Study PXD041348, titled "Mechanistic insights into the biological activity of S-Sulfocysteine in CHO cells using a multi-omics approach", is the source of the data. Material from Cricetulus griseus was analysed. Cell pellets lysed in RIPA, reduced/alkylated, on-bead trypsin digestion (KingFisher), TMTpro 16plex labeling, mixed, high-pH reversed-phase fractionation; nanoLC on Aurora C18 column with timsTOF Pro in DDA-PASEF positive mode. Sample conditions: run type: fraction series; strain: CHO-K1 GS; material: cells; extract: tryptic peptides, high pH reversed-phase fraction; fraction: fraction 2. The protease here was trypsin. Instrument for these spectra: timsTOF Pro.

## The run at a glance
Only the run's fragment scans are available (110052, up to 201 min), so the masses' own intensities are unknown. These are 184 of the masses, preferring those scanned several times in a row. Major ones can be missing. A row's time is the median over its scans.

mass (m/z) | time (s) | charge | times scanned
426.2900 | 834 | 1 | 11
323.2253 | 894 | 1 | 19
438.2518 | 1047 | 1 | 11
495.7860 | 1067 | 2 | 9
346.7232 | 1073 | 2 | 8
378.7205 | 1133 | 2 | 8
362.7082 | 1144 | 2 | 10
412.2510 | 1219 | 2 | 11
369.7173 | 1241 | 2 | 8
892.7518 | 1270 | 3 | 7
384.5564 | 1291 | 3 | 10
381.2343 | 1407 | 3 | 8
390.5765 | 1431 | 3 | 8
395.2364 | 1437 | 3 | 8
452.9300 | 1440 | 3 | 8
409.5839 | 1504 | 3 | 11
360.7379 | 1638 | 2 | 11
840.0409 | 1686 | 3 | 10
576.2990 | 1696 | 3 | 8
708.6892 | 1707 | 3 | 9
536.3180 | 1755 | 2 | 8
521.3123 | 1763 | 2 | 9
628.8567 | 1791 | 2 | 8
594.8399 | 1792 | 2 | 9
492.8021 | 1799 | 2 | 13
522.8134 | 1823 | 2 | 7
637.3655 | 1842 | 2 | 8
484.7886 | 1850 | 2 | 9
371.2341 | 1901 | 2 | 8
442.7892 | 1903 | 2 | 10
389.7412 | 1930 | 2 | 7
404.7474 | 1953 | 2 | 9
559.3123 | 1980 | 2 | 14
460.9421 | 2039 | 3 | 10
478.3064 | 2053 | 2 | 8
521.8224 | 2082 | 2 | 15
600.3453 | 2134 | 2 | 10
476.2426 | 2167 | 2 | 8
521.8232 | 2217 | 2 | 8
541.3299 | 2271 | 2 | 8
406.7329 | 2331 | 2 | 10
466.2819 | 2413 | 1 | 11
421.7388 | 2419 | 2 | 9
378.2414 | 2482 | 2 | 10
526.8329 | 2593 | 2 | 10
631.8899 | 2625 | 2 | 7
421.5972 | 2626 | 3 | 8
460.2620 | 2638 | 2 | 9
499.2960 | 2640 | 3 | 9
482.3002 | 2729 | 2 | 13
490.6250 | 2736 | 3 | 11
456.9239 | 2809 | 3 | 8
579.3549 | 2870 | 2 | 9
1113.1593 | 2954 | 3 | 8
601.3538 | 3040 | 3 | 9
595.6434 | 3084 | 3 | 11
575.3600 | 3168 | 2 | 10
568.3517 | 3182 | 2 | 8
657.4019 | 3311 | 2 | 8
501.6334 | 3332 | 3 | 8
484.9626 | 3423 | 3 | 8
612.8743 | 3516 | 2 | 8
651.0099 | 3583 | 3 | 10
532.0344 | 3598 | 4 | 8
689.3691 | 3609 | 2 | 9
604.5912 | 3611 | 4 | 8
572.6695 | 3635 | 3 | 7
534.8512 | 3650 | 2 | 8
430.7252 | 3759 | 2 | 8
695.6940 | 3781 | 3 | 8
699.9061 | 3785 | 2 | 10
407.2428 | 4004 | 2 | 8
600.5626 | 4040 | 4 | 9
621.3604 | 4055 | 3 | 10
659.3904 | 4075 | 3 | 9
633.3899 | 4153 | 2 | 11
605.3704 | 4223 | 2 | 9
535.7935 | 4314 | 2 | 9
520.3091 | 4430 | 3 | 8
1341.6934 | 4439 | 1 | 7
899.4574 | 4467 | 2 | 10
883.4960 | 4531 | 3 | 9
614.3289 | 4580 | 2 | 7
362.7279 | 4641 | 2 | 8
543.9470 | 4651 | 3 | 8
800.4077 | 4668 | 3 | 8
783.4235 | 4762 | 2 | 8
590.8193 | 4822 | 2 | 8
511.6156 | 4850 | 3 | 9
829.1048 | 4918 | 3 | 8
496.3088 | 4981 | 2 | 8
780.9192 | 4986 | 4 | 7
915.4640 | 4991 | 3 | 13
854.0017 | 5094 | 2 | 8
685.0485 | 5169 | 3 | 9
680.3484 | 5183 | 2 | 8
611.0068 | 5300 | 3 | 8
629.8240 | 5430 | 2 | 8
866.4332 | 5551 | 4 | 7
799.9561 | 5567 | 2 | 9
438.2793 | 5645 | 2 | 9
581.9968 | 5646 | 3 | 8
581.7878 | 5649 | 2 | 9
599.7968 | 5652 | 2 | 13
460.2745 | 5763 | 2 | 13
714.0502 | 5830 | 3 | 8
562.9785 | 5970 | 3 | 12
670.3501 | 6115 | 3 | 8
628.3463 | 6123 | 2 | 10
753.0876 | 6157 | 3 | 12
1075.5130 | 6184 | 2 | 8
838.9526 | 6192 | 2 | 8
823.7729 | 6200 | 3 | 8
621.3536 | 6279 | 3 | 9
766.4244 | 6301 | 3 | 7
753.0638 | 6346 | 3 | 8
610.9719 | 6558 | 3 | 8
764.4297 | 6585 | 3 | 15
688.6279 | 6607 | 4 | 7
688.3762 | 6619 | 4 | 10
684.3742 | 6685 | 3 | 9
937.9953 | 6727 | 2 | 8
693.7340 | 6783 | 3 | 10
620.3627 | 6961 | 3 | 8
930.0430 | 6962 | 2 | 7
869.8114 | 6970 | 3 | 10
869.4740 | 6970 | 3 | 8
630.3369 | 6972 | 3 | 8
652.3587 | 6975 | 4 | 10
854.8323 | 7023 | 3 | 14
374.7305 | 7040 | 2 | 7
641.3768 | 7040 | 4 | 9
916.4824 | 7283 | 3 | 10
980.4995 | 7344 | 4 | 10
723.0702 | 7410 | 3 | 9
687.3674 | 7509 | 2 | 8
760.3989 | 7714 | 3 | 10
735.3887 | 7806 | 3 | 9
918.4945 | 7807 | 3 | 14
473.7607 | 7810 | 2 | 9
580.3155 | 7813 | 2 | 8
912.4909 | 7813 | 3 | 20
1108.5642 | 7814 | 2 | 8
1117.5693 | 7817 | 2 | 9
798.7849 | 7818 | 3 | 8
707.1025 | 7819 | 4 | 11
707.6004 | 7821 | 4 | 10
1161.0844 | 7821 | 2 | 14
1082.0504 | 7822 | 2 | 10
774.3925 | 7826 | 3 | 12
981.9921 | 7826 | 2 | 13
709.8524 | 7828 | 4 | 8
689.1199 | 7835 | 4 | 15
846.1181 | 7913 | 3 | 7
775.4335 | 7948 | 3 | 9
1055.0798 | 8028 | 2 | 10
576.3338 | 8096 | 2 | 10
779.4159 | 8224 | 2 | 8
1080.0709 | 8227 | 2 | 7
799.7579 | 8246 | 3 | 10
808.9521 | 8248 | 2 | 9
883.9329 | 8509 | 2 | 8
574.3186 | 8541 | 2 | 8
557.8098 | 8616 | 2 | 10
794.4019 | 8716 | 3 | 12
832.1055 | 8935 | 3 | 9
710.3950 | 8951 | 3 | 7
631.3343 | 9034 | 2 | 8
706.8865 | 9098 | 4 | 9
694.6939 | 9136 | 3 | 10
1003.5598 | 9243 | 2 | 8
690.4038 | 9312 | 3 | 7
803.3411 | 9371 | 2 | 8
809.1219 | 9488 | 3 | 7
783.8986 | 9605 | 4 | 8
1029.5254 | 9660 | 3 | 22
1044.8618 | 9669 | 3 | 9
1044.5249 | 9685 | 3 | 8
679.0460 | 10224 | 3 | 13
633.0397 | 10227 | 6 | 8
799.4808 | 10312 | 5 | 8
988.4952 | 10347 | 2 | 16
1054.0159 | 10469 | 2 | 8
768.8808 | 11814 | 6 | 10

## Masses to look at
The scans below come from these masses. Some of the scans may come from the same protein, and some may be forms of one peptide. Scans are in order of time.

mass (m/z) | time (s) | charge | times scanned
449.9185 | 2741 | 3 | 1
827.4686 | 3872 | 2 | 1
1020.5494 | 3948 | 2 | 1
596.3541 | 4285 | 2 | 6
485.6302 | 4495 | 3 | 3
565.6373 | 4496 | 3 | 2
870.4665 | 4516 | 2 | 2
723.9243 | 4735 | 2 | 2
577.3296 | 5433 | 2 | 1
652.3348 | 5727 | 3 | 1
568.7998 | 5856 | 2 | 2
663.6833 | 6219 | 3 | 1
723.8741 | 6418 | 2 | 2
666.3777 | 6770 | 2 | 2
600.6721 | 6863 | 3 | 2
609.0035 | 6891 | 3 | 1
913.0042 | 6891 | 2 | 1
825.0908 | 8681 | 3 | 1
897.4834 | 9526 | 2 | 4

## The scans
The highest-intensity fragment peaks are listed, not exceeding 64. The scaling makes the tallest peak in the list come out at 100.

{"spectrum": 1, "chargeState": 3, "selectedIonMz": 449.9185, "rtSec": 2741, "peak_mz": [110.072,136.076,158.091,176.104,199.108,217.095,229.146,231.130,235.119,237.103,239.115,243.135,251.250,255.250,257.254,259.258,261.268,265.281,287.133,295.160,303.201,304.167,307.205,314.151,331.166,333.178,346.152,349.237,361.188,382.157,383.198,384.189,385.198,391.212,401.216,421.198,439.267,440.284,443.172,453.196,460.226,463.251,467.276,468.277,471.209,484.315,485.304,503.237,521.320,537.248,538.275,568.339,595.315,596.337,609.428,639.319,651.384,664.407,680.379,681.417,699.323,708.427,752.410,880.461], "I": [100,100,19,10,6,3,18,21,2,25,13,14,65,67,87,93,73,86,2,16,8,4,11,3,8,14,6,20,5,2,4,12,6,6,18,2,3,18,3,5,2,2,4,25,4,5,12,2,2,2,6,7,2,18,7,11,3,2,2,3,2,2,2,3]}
First choice: [+304.2071]-YQITHPER - 0.99
Peaks accounted for: 136.076 imm Y; 110.072 imm H; 468.277 b1; 158.091 y1-NH3; 401.216 y3; 596.337 b2; 440.284 a1; 384.189 y3-NH3; 639.319 y5; 568.339 a2; 538.275 y4; 304.167 y2; 383.198 y3-H2O; 880.461 y7; 681.417 a3; 752.410 y6; 287.133 y2-NH3

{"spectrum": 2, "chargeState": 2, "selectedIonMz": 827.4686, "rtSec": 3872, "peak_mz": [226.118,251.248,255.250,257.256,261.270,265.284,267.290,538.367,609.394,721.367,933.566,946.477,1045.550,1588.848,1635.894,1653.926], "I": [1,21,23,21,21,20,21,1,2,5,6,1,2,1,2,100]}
First choice: [+304.2071]-EEGTPQVASK[+304.2071] - 0.90
Peaks accounted for: 1653.926 p; 933.566 y6; 721.367 b4; 609.394 y3; 1045.550 b7; 946.477 b6

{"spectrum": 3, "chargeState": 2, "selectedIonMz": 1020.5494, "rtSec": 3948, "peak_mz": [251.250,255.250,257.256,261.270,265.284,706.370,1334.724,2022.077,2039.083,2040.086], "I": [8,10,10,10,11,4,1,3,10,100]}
First choice: [+304.2071]-TGGADPSLQQGEGSK[+304.2071] - 0.60
Peaks accounted for: 2040.086 p; 706.370 b5; 1334.724 y10

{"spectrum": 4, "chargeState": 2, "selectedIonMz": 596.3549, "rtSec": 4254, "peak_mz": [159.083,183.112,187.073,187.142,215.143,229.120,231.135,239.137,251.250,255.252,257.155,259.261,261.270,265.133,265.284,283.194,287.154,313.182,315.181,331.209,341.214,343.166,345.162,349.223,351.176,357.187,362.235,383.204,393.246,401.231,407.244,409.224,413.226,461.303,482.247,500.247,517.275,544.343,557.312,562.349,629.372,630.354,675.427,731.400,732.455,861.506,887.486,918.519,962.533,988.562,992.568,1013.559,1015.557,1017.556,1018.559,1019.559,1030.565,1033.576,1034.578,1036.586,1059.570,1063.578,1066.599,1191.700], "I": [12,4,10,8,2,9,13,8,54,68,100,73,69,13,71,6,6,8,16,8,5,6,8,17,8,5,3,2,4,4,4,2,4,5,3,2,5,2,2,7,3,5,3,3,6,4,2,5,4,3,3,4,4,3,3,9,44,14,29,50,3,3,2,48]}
First choice: [+304.2071]-GVTLGEGVR - 0.90
Peaks accounted for: 1191.700 p; 331.209 y3; 562.349 b3; 732.455 b5; 461.303 b2; 918.519 b7; 517.275 y5; 630.354 y6; 861.506 b6; 675.427 b4; 362.235 b1; 731.400 y7; 500.247 y5-NH3; 544.343 b3-H2O

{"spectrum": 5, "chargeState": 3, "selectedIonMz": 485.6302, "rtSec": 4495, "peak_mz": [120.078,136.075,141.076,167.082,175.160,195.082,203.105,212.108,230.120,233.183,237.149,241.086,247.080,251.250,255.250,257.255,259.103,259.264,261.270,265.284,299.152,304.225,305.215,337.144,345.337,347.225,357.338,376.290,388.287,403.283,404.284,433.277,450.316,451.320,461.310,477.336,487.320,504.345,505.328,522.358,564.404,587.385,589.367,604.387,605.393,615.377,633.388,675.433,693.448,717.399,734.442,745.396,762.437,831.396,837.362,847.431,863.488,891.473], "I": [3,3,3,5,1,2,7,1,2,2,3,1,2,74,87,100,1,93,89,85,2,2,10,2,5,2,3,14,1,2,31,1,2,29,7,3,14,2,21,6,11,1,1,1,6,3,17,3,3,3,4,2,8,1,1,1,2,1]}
First choice: [+304.2071]-VTQEEIK[+304.2071] - 0.99
Peaks accounted for: 404.284 b1; 451.320 y1; 505.328 b2; 633.388 b3; 487.320 b2-H2O; 376.290 a1; 564.404 y2; 305.215 tag ion; 762.437 b4; 605.393 a3; 734.442 a4; 477.336 a2; 615.377 b3-H2O; 693.448 y3; 675.433 y3-H2O; 347.225 y3(2+); 745.396 b4-NH3; 891.473 b5

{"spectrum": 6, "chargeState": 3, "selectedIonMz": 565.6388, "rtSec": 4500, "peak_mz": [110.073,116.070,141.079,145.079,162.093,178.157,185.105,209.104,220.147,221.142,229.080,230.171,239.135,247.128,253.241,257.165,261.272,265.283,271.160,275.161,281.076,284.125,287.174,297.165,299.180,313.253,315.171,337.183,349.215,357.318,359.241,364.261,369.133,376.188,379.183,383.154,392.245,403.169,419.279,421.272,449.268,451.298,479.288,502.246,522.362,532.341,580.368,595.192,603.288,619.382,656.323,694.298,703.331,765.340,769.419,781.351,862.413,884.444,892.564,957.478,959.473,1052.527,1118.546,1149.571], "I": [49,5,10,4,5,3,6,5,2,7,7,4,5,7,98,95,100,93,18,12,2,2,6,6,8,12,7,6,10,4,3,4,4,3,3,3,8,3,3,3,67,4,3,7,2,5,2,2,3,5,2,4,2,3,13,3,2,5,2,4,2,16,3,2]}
First choice: [+304.2071]-SGPPPADLC[+57.0215]HALR - 0.99
Peaks accounted for: 449.268 b2; 110.073 imm H; 1052.527 y9; 769.419 y6; 392.245 b1; 884.444 y7; 694.298 int(PADLC[+57.0215]H); 369.133 int(C[+57.0215]HA); 421.272 a2; 359.241 y3; 1149.571 y10; 284.125 int(PAD); 656.323 y5

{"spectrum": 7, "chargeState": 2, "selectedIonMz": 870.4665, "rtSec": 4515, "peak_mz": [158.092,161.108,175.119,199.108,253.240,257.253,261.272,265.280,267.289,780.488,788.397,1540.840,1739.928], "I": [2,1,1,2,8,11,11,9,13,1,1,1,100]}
First choice: [+304.2071]-QYALATPGATGETR - 0.60
Peaks accounted for: 1739.928 p; 158.092 y1-NH3; 175.119 y1; 788.397 y8

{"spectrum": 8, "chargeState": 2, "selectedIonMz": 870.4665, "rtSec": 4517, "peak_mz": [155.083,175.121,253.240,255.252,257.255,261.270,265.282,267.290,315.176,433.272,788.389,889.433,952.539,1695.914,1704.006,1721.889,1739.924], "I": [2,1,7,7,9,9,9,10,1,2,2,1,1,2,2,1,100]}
First choice: [+304.2071]-QYALATPGATGETR - 0.90
Peaks accounted for: 1739.924 p; 788.389 y8; 433.272 b1; 175.121 y1; 889.433 y9; 952.539 b6

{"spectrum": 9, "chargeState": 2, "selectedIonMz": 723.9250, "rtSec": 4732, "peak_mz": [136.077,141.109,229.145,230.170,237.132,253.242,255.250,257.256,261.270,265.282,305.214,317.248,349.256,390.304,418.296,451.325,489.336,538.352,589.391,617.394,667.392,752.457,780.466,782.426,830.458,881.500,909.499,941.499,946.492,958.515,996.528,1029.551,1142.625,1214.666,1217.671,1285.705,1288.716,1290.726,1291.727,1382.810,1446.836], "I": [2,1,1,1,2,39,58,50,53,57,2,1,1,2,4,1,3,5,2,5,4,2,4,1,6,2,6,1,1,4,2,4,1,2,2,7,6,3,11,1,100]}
First choice: [+304.2071]-LAQYESK[+304.2071] - 0.90
Peaks accounted for: 1446.836 p; 909.499 b5; 830.458 y4; 538.352 y2; 617.394 b3; 418.296 b1; 958.515 y5; 1029.551 y6; 667.392 y3; 780.466 b4; 489.336 b2; 390.304 a1; 136.077 imm Y; 881.500 a5; 752.457 a4; 305.214 tag ion; 996.528 b6; 941.499 y5-NH3; 451.325 y1

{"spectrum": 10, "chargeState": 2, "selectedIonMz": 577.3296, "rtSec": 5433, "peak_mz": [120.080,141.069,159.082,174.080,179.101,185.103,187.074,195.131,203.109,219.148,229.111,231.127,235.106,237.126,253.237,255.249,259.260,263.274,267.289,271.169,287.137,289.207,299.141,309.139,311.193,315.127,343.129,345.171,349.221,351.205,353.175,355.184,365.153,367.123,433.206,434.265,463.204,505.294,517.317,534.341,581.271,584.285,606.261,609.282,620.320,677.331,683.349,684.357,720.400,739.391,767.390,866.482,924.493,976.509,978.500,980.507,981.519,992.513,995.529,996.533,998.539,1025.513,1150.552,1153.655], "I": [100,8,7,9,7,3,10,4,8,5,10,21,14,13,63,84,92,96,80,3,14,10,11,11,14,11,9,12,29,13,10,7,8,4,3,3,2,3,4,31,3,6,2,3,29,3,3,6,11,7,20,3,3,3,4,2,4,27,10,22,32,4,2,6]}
First choice: [+304.2071]-EADFVLR - 0.95
Peaks accounted for: 120.080 imm F; 534.341 y4; 620.320 b3; 767.390 b4; 720.400 y6; 739.391 a4; 1153.655 p; 517.317 y4-NH3; 505.294 b2

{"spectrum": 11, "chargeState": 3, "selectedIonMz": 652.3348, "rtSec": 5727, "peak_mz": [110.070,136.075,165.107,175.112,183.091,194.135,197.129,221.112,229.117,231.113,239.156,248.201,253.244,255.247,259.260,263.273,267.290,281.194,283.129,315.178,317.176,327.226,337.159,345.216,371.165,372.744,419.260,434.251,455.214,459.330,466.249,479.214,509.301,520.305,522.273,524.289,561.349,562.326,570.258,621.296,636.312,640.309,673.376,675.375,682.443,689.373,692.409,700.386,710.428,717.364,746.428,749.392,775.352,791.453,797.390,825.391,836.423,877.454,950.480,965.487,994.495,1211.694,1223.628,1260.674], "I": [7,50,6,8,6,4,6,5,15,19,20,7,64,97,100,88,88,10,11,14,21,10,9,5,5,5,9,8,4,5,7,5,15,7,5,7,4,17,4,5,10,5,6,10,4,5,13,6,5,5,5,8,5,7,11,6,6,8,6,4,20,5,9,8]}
First choice: [+304.2071]-GFPSQEQQLEFQGR - 0.90
Peaks accounted for: 509.301 b2; 797.390 y13(2+); 636.312 y5; 675.375 b4-H2O; 749.392 y6; 877.454 y7; 950.480 b6

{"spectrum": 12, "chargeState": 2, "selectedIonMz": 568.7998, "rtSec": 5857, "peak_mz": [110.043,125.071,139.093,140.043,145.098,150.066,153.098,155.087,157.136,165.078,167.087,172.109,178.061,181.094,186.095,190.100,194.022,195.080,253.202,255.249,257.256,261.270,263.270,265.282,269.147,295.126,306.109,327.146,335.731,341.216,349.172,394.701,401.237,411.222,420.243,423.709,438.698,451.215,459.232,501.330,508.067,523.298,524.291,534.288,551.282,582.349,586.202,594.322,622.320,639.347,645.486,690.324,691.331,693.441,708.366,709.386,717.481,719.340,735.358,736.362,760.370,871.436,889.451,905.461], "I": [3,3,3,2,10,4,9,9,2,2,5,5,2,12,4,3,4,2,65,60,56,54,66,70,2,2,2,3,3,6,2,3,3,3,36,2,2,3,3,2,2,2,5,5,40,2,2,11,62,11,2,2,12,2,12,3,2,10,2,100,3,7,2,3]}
First choice: [+304.2071]-DMANPTAL - 0.80
Peaks accounted for: 736.362 b4; 622.320 b3; 551.282 b2; 420.243 b1; 708.366 a4; 594.322 a3; 719.340 b4-NH3; 401.237 y4

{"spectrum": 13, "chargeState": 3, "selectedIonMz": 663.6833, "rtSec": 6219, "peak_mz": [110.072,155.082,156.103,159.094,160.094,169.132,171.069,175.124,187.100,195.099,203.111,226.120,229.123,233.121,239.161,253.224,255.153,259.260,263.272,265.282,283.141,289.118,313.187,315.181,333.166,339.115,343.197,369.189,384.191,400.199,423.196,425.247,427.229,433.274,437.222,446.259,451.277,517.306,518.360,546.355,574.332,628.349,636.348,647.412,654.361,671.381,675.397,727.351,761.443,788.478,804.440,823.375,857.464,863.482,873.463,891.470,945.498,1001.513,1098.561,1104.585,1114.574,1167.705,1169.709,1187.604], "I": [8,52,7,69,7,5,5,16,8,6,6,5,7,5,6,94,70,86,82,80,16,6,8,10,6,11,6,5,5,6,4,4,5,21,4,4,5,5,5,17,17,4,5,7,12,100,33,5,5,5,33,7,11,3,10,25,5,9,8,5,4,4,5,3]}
First choice: [+304.2071]-QLEESPGSWPGAGTIR - 0.99
Peaks accounted for: 671.381 y7; 804.440 b4; 675.397 b3; 891.470 b5; 433.274 b1; 574.332 y6; 546.355 b2; 283.141 int(PGAG); 654.361 y7-NH3; 857.464 y8; 873.463 b5-H2O; 1001.513 y10; 1098.561 y11; 343.197 int(AGTI); 226.120 int(PGA); 518.360 a2; 517.306 y5; 1114.574 b8-H2O; 863.482 a5

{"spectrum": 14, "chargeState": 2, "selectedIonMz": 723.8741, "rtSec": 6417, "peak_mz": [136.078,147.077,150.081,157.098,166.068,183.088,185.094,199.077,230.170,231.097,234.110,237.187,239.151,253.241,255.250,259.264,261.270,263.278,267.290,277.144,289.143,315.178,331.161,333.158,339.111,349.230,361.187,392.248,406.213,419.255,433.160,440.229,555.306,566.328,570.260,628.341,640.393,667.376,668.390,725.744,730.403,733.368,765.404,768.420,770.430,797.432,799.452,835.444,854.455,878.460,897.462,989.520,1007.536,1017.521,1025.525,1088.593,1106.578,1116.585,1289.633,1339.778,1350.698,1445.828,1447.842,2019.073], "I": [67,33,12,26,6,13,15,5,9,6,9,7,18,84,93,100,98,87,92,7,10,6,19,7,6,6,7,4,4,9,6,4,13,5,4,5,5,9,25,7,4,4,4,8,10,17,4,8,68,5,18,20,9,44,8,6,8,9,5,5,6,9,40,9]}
First choice: [+304.2071]-SYIEGYVPSQ - 0.99
Peaks accounted for: 854.455 b5; 136.078 imm Y; 1017.521 b6; 147.077 y1; 668.390 b3; 989.520 a6; 331.161 y3; 797.432 b4; 555.306 b2; 234.110 y2; 1116.585 b7; 1088.593 a7; 640.393 a3; 392.248 b1

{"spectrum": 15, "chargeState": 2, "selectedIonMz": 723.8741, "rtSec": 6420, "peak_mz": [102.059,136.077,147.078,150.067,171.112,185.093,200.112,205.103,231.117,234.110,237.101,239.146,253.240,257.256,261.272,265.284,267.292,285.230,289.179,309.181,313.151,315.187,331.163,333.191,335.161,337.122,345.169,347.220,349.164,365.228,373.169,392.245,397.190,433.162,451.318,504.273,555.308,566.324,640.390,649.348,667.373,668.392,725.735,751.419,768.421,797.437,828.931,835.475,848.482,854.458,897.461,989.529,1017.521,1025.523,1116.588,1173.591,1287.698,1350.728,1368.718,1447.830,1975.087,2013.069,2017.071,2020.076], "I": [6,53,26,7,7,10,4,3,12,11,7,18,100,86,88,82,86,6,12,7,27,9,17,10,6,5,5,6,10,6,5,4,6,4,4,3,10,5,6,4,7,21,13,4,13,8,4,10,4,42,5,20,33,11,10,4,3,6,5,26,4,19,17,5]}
The same precursor as scan 14 and at about the same time. The peaks in common include that scan's b3, b4, b5, b6, b7, y1, y2 and y3.
First choice: [+304.2071]-SYIEGYVPSQ - 0.99
Peaks accounted for: 136.077 imm Y; 854.458 b5; 1017.521 b6; 313.151 y3-H2O; 147.078 y1; 668.392 b3; 989.529 a6; 331.163 y3; 234.110 y2; 1116.588 b7; 555.308 b2; 797.437 b4; 640.390 a3; 392.245 b1

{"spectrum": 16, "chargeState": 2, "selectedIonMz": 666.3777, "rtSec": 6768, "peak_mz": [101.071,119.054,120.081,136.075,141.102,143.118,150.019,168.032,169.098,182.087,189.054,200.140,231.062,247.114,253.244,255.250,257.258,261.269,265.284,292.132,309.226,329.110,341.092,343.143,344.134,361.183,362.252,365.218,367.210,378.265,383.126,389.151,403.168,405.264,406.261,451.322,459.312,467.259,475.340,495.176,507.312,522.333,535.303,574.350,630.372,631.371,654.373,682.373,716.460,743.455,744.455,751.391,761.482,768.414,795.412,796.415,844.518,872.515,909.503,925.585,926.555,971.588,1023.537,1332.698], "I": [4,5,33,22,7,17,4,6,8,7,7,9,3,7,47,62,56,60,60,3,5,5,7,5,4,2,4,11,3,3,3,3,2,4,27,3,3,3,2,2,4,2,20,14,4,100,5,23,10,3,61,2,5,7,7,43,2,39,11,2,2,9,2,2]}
First choice: [+304.2071]-TPAGLQVLND - 0.95
Peaks accounted for: 631.371 b4; 744.455 b5; 872.515 b6; 406.261 b1; 574.350 b3; 716.460 a5; 971.588 b7; 101.071 imm Q; 467.259 int(PAGLQ); 378.265 a1; 231.062 y2-NH3; 844.518 a6

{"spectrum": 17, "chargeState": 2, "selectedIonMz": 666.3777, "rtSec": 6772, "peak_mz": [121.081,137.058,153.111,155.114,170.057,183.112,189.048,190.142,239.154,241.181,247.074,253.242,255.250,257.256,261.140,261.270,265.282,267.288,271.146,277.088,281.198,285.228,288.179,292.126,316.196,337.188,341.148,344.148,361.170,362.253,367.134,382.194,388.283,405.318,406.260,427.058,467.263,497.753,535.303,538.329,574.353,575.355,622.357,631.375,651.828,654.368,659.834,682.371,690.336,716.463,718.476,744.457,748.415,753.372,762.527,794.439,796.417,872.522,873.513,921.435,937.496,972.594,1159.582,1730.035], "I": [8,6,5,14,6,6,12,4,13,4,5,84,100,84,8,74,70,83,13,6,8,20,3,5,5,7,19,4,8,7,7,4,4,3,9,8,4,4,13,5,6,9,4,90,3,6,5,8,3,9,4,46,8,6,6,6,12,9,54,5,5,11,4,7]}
Same precursor as scan 16 and at about the same time. Recurring here: scan 16's b1, b3, b4, b5 and b6.
First choice: [+304.2071]-TPAGLQVLND - 0.98
Peaks accounted for: 631.375 b4; 744.457 b5; 872.522 b6; 716.463 a5; 406.260 b1; 361.170 y3; 574.353 b3; 344.148 y3-NH3

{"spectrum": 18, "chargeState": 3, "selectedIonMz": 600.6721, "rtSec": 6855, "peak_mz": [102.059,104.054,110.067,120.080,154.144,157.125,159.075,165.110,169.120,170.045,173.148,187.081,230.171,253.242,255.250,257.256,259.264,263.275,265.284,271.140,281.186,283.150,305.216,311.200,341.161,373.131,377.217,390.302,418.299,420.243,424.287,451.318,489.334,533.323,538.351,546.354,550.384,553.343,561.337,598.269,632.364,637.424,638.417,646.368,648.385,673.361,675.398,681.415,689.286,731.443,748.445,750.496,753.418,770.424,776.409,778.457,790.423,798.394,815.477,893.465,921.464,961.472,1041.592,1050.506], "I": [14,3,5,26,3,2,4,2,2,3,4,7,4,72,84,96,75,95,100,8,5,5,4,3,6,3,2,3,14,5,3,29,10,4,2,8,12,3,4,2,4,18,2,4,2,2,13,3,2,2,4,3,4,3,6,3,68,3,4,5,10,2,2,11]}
First choice: [+304.2071]-LAGEDMEISVK[+304.2071] - 0.99
Peaks accounted for: 790.423 b5; 451.318 y1; 637.424 y3; 418.299 b1; 675.398 b4; 550.384 y2; 1050.506 b7; 489.334 b2; 921.464 b6; 546.354 b3; 893.465 a6; 305.216 tag ion; 373.131 int(AGED); 750.496 y4; 390.302 a1; 104.054 imm M

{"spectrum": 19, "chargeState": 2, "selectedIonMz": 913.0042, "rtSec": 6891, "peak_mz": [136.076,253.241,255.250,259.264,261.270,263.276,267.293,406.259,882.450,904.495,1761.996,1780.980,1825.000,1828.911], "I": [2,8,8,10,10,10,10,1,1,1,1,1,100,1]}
First choice: [+304.2071]-TPYTDVNIVTIRE - 0.60
Peaks accounted for: 1825.000 p; 136.076 imm Y; 882.450 b5; 406.259 b1; 904.495 p-NH3(2+)

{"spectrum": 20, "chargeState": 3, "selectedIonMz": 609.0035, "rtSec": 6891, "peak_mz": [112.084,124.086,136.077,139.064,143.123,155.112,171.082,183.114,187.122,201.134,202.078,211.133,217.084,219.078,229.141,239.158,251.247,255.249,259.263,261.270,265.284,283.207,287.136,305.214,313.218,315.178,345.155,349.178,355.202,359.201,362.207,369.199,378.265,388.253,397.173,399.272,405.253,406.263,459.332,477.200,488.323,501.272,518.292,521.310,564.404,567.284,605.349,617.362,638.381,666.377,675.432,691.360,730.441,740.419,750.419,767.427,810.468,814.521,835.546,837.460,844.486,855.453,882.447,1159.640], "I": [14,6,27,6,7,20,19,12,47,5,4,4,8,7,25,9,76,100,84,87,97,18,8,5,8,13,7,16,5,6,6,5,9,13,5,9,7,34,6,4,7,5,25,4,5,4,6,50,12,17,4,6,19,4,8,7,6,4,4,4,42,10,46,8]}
First choice: [+304.2071]-TPYTDVNIVTIRE - 0.99
Peaks accounted for: 617.362 y5; 882.447 b5; 844.486 y7; 406.263 b1; 136.077 imm Y; 518.292 y4; 730.441 y6; 666.377 b3; 638.381 a3; 378.265 a1; 287.136 y2-NH3; 1159.640 y10; 767.427 b4; 305.214 tag ion; 501.272 y4-NH3; 477.200 int(PYTD)

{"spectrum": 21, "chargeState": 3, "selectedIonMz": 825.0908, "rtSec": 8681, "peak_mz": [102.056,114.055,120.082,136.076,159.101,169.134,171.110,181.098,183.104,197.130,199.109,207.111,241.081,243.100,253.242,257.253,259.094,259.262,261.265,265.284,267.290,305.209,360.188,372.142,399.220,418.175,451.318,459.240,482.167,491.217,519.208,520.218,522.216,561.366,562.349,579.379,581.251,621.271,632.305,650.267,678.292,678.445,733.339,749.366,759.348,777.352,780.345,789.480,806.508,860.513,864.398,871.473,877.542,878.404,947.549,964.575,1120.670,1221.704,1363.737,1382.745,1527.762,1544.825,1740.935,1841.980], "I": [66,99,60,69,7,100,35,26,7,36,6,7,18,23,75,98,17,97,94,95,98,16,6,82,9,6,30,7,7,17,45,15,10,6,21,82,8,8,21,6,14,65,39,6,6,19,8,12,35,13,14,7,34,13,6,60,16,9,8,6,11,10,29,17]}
First choice: [+42.0106]-AEEFITPVYC[+57.0215]TGVSAQVQK[+304.2071] - 0.99
Peaks accounted for: 169.134 int(PV-CO); 114.055 b1; 372.142 b3; 579.379 y2; 136.076 imm Y; 102.056 imm E; 678.445 y3; 120.082 imm F; 964.575 y6; 519.208 b4; 733.339 b6; 197.130 int(PV); 806.508 y4; 877.542 y5; 451.318 y1; 1740.935 y13; 181.098 int(TP-H2O); 243.100 b2; 562.349 y2-NH3; 632.305 b5; 241.081 int(EE-H2O); 259.094 int(EE); 491.217 a4; 1841.980 y14; 1120.670 y8; 678.292 int(PVYC[+57.0215]TG); 860.513 y5-NH3; 789.480 y4-NH3; 1527.762 y11-NH3; 1544.825 y11; 1221.704 y9; 1363.737 y10-H2O; 621.271 int(PVYC[+57.0215]T); 482.167 int(YC[+57.0215]TG); 199.109 int(TP); 561.366 y2-H2O; 418.175 int(C[+57.0215]TGV); 947.549 y6-NH3

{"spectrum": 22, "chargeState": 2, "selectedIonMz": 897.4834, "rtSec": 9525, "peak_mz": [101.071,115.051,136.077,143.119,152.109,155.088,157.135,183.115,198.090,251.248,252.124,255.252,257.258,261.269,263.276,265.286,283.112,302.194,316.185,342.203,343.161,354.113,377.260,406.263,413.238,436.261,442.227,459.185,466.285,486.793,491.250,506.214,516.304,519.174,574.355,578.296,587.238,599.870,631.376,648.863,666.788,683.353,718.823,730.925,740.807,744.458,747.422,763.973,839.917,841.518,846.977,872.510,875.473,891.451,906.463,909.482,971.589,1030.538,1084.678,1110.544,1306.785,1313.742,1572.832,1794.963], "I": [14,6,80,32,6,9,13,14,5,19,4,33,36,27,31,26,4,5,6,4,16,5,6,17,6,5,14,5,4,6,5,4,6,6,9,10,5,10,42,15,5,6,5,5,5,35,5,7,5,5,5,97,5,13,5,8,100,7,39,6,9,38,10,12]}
Against scan 16, this peptide measures about 462.21 Da heavier. Shared peaks include that scan's b1, b3, b4, b5, b6 and b7.
First choice: [+304.2071]-TPAGLQVLNDYLAD - 0.99
Peaks accounted for: 971.589 b7; 872.510 b6; 136.077 imm Y; 631.376 b4; 1084.678 b8; 1313.742 b10; 744.458 b5; 406.263 b1; 343.161 int(LND); 101.071 imm Q; 574.355 b3

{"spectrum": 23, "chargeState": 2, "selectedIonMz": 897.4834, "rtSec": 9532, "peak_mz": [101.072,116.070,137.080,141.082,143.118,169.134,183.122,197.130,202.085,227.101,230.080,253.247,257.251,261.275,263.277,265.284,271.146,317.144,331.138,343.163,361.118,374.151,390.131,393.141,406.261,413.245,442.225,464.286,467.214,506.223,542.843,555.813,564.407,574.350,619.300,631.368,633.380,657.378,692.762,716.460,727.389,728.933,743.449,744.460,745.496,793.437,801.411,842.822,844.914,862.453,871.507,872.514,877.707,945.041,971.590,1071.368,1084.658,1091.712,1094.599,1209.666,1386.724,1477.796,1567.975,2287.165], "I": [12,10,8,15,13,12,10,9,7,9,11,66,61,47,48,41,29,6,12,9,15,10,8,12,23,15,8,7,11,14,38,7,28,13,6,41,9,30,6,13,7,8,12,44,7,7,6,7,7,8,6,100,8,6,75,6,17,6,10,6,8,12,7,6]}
Same precursor as scan 22 and at about the same time. Shared peaks include that scan's b1, b3, b4, b5, b6, b7 and b8.
First choice: [+304.2071]-TPAGLQVLNDYLAD - 0.99
Peaks accounted for: 872.514 b6; 971.590 b7; 744.460 b5; 631.368 b4; 406.261 b1; 1084.658 b8; 506.223 int(LNDY); 716.460 a5; 574.350 b3; 393.141 int(NDY); 101.072 imm Q; 343.163 int(LND); 442.225 int(VLND)

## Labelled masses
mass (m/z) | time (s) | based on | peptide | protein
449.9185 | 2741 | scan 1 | [+304.2071]-YQITHPER | Gmppa
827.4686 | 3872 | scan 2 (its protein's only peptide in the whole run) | [+304.2071]-EEGTPQVASK[+304.2071] | Coiled-coil domain containing 59 (A0A061IFS1) (rests on one peptide)
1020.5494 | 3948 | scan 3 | [+304.2071]-TGGADPSLQQGEGSK[+304.2071] (uncertain) | Srp19, if the peptide is right
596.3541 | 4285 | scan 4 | [+304.2071]-GVTLGEGVR | Gmppa
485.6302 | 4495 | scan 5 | [+304.2071]-VTQEEIK[+304.2071] | Sap18
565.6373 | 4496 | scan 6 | [+304.2071]-SGPPPADLC[+57.0215]HALR | Eef1b2
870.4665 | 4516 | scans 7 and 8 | [+304.2071]-QYALATPGATGETR | Cars2
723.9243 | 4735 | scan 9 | [+304.2071]-LAQYESK[+304.2071] | Eef1b2
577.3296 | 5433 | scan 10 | [+304.2071]-EADFVLR | Calpain-1 catalytic subunit (G3ILW1)
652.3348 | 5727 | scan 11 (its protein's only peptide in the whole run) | [+304.2071]-GFPSQEQQLEFQGR | Oasl (rests on one peptide)
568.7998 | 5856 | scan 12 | [+304.2071]-DMANPTAL (uncertain) | Idh3a, if the peptide is right
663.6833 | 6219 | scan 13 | [+304.2071]-QLEESPGSWPGAGTIR | Gmppa
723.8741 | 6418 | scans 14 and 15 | [+304.2071]-SYIEGYVPSQ | Eef1b2
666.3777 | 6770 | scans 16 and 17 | [+304.2071]-TPAGLQVLND | Eef1b2
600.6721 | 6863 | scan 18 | [+304.2071]-LAGEDMEISVK[+304.2071] | Calpain-1 catalytic subunit (G3ILW1)
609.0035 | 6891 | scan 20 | [+304.2071]-TPYTDVNIVTIRE | Idh3a
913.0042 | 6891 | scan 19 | [+304.2071]-TPYTDVNIVTIRE (uncertain) | Idh3a, if the peptide is right
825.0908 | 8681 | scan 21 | [+42.0106]-AEEFITPVYC[+57.0215]TGVSAQVQK[+304.2071] | Calpain-1 catalytic subunit (G3ILW1)
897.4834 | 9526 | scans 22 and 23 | [+304.2071]-TPAGLQVLNDYLAD | Eef1b2

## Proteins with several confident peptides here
- Scans 1, 4 and 13: 3 peptides of Mannose-1-phosphate guanylyltransferase regulatory subunit alpha (Gmppa, G3I624). These scans cover residues 206-221, 265-272 and 310-318 of its 420 residues.
- Scans 6, 9, 14, 15, 16, 17, 22 and 23: 5 peptides of Elongation factor 1-beta (Eef1b2, A0A3L7IBK4). These scans cover residues 8-21, 23-32, 42-54 and 123-129 of its 225 residues.
- Scans 10, 18 and 21: 3 peptides of Calpain-1 catalytic subunit (I79_024883, G3ILW1). These scans cover residues 2-20, 505-511 and 553-563 of its 740 residues.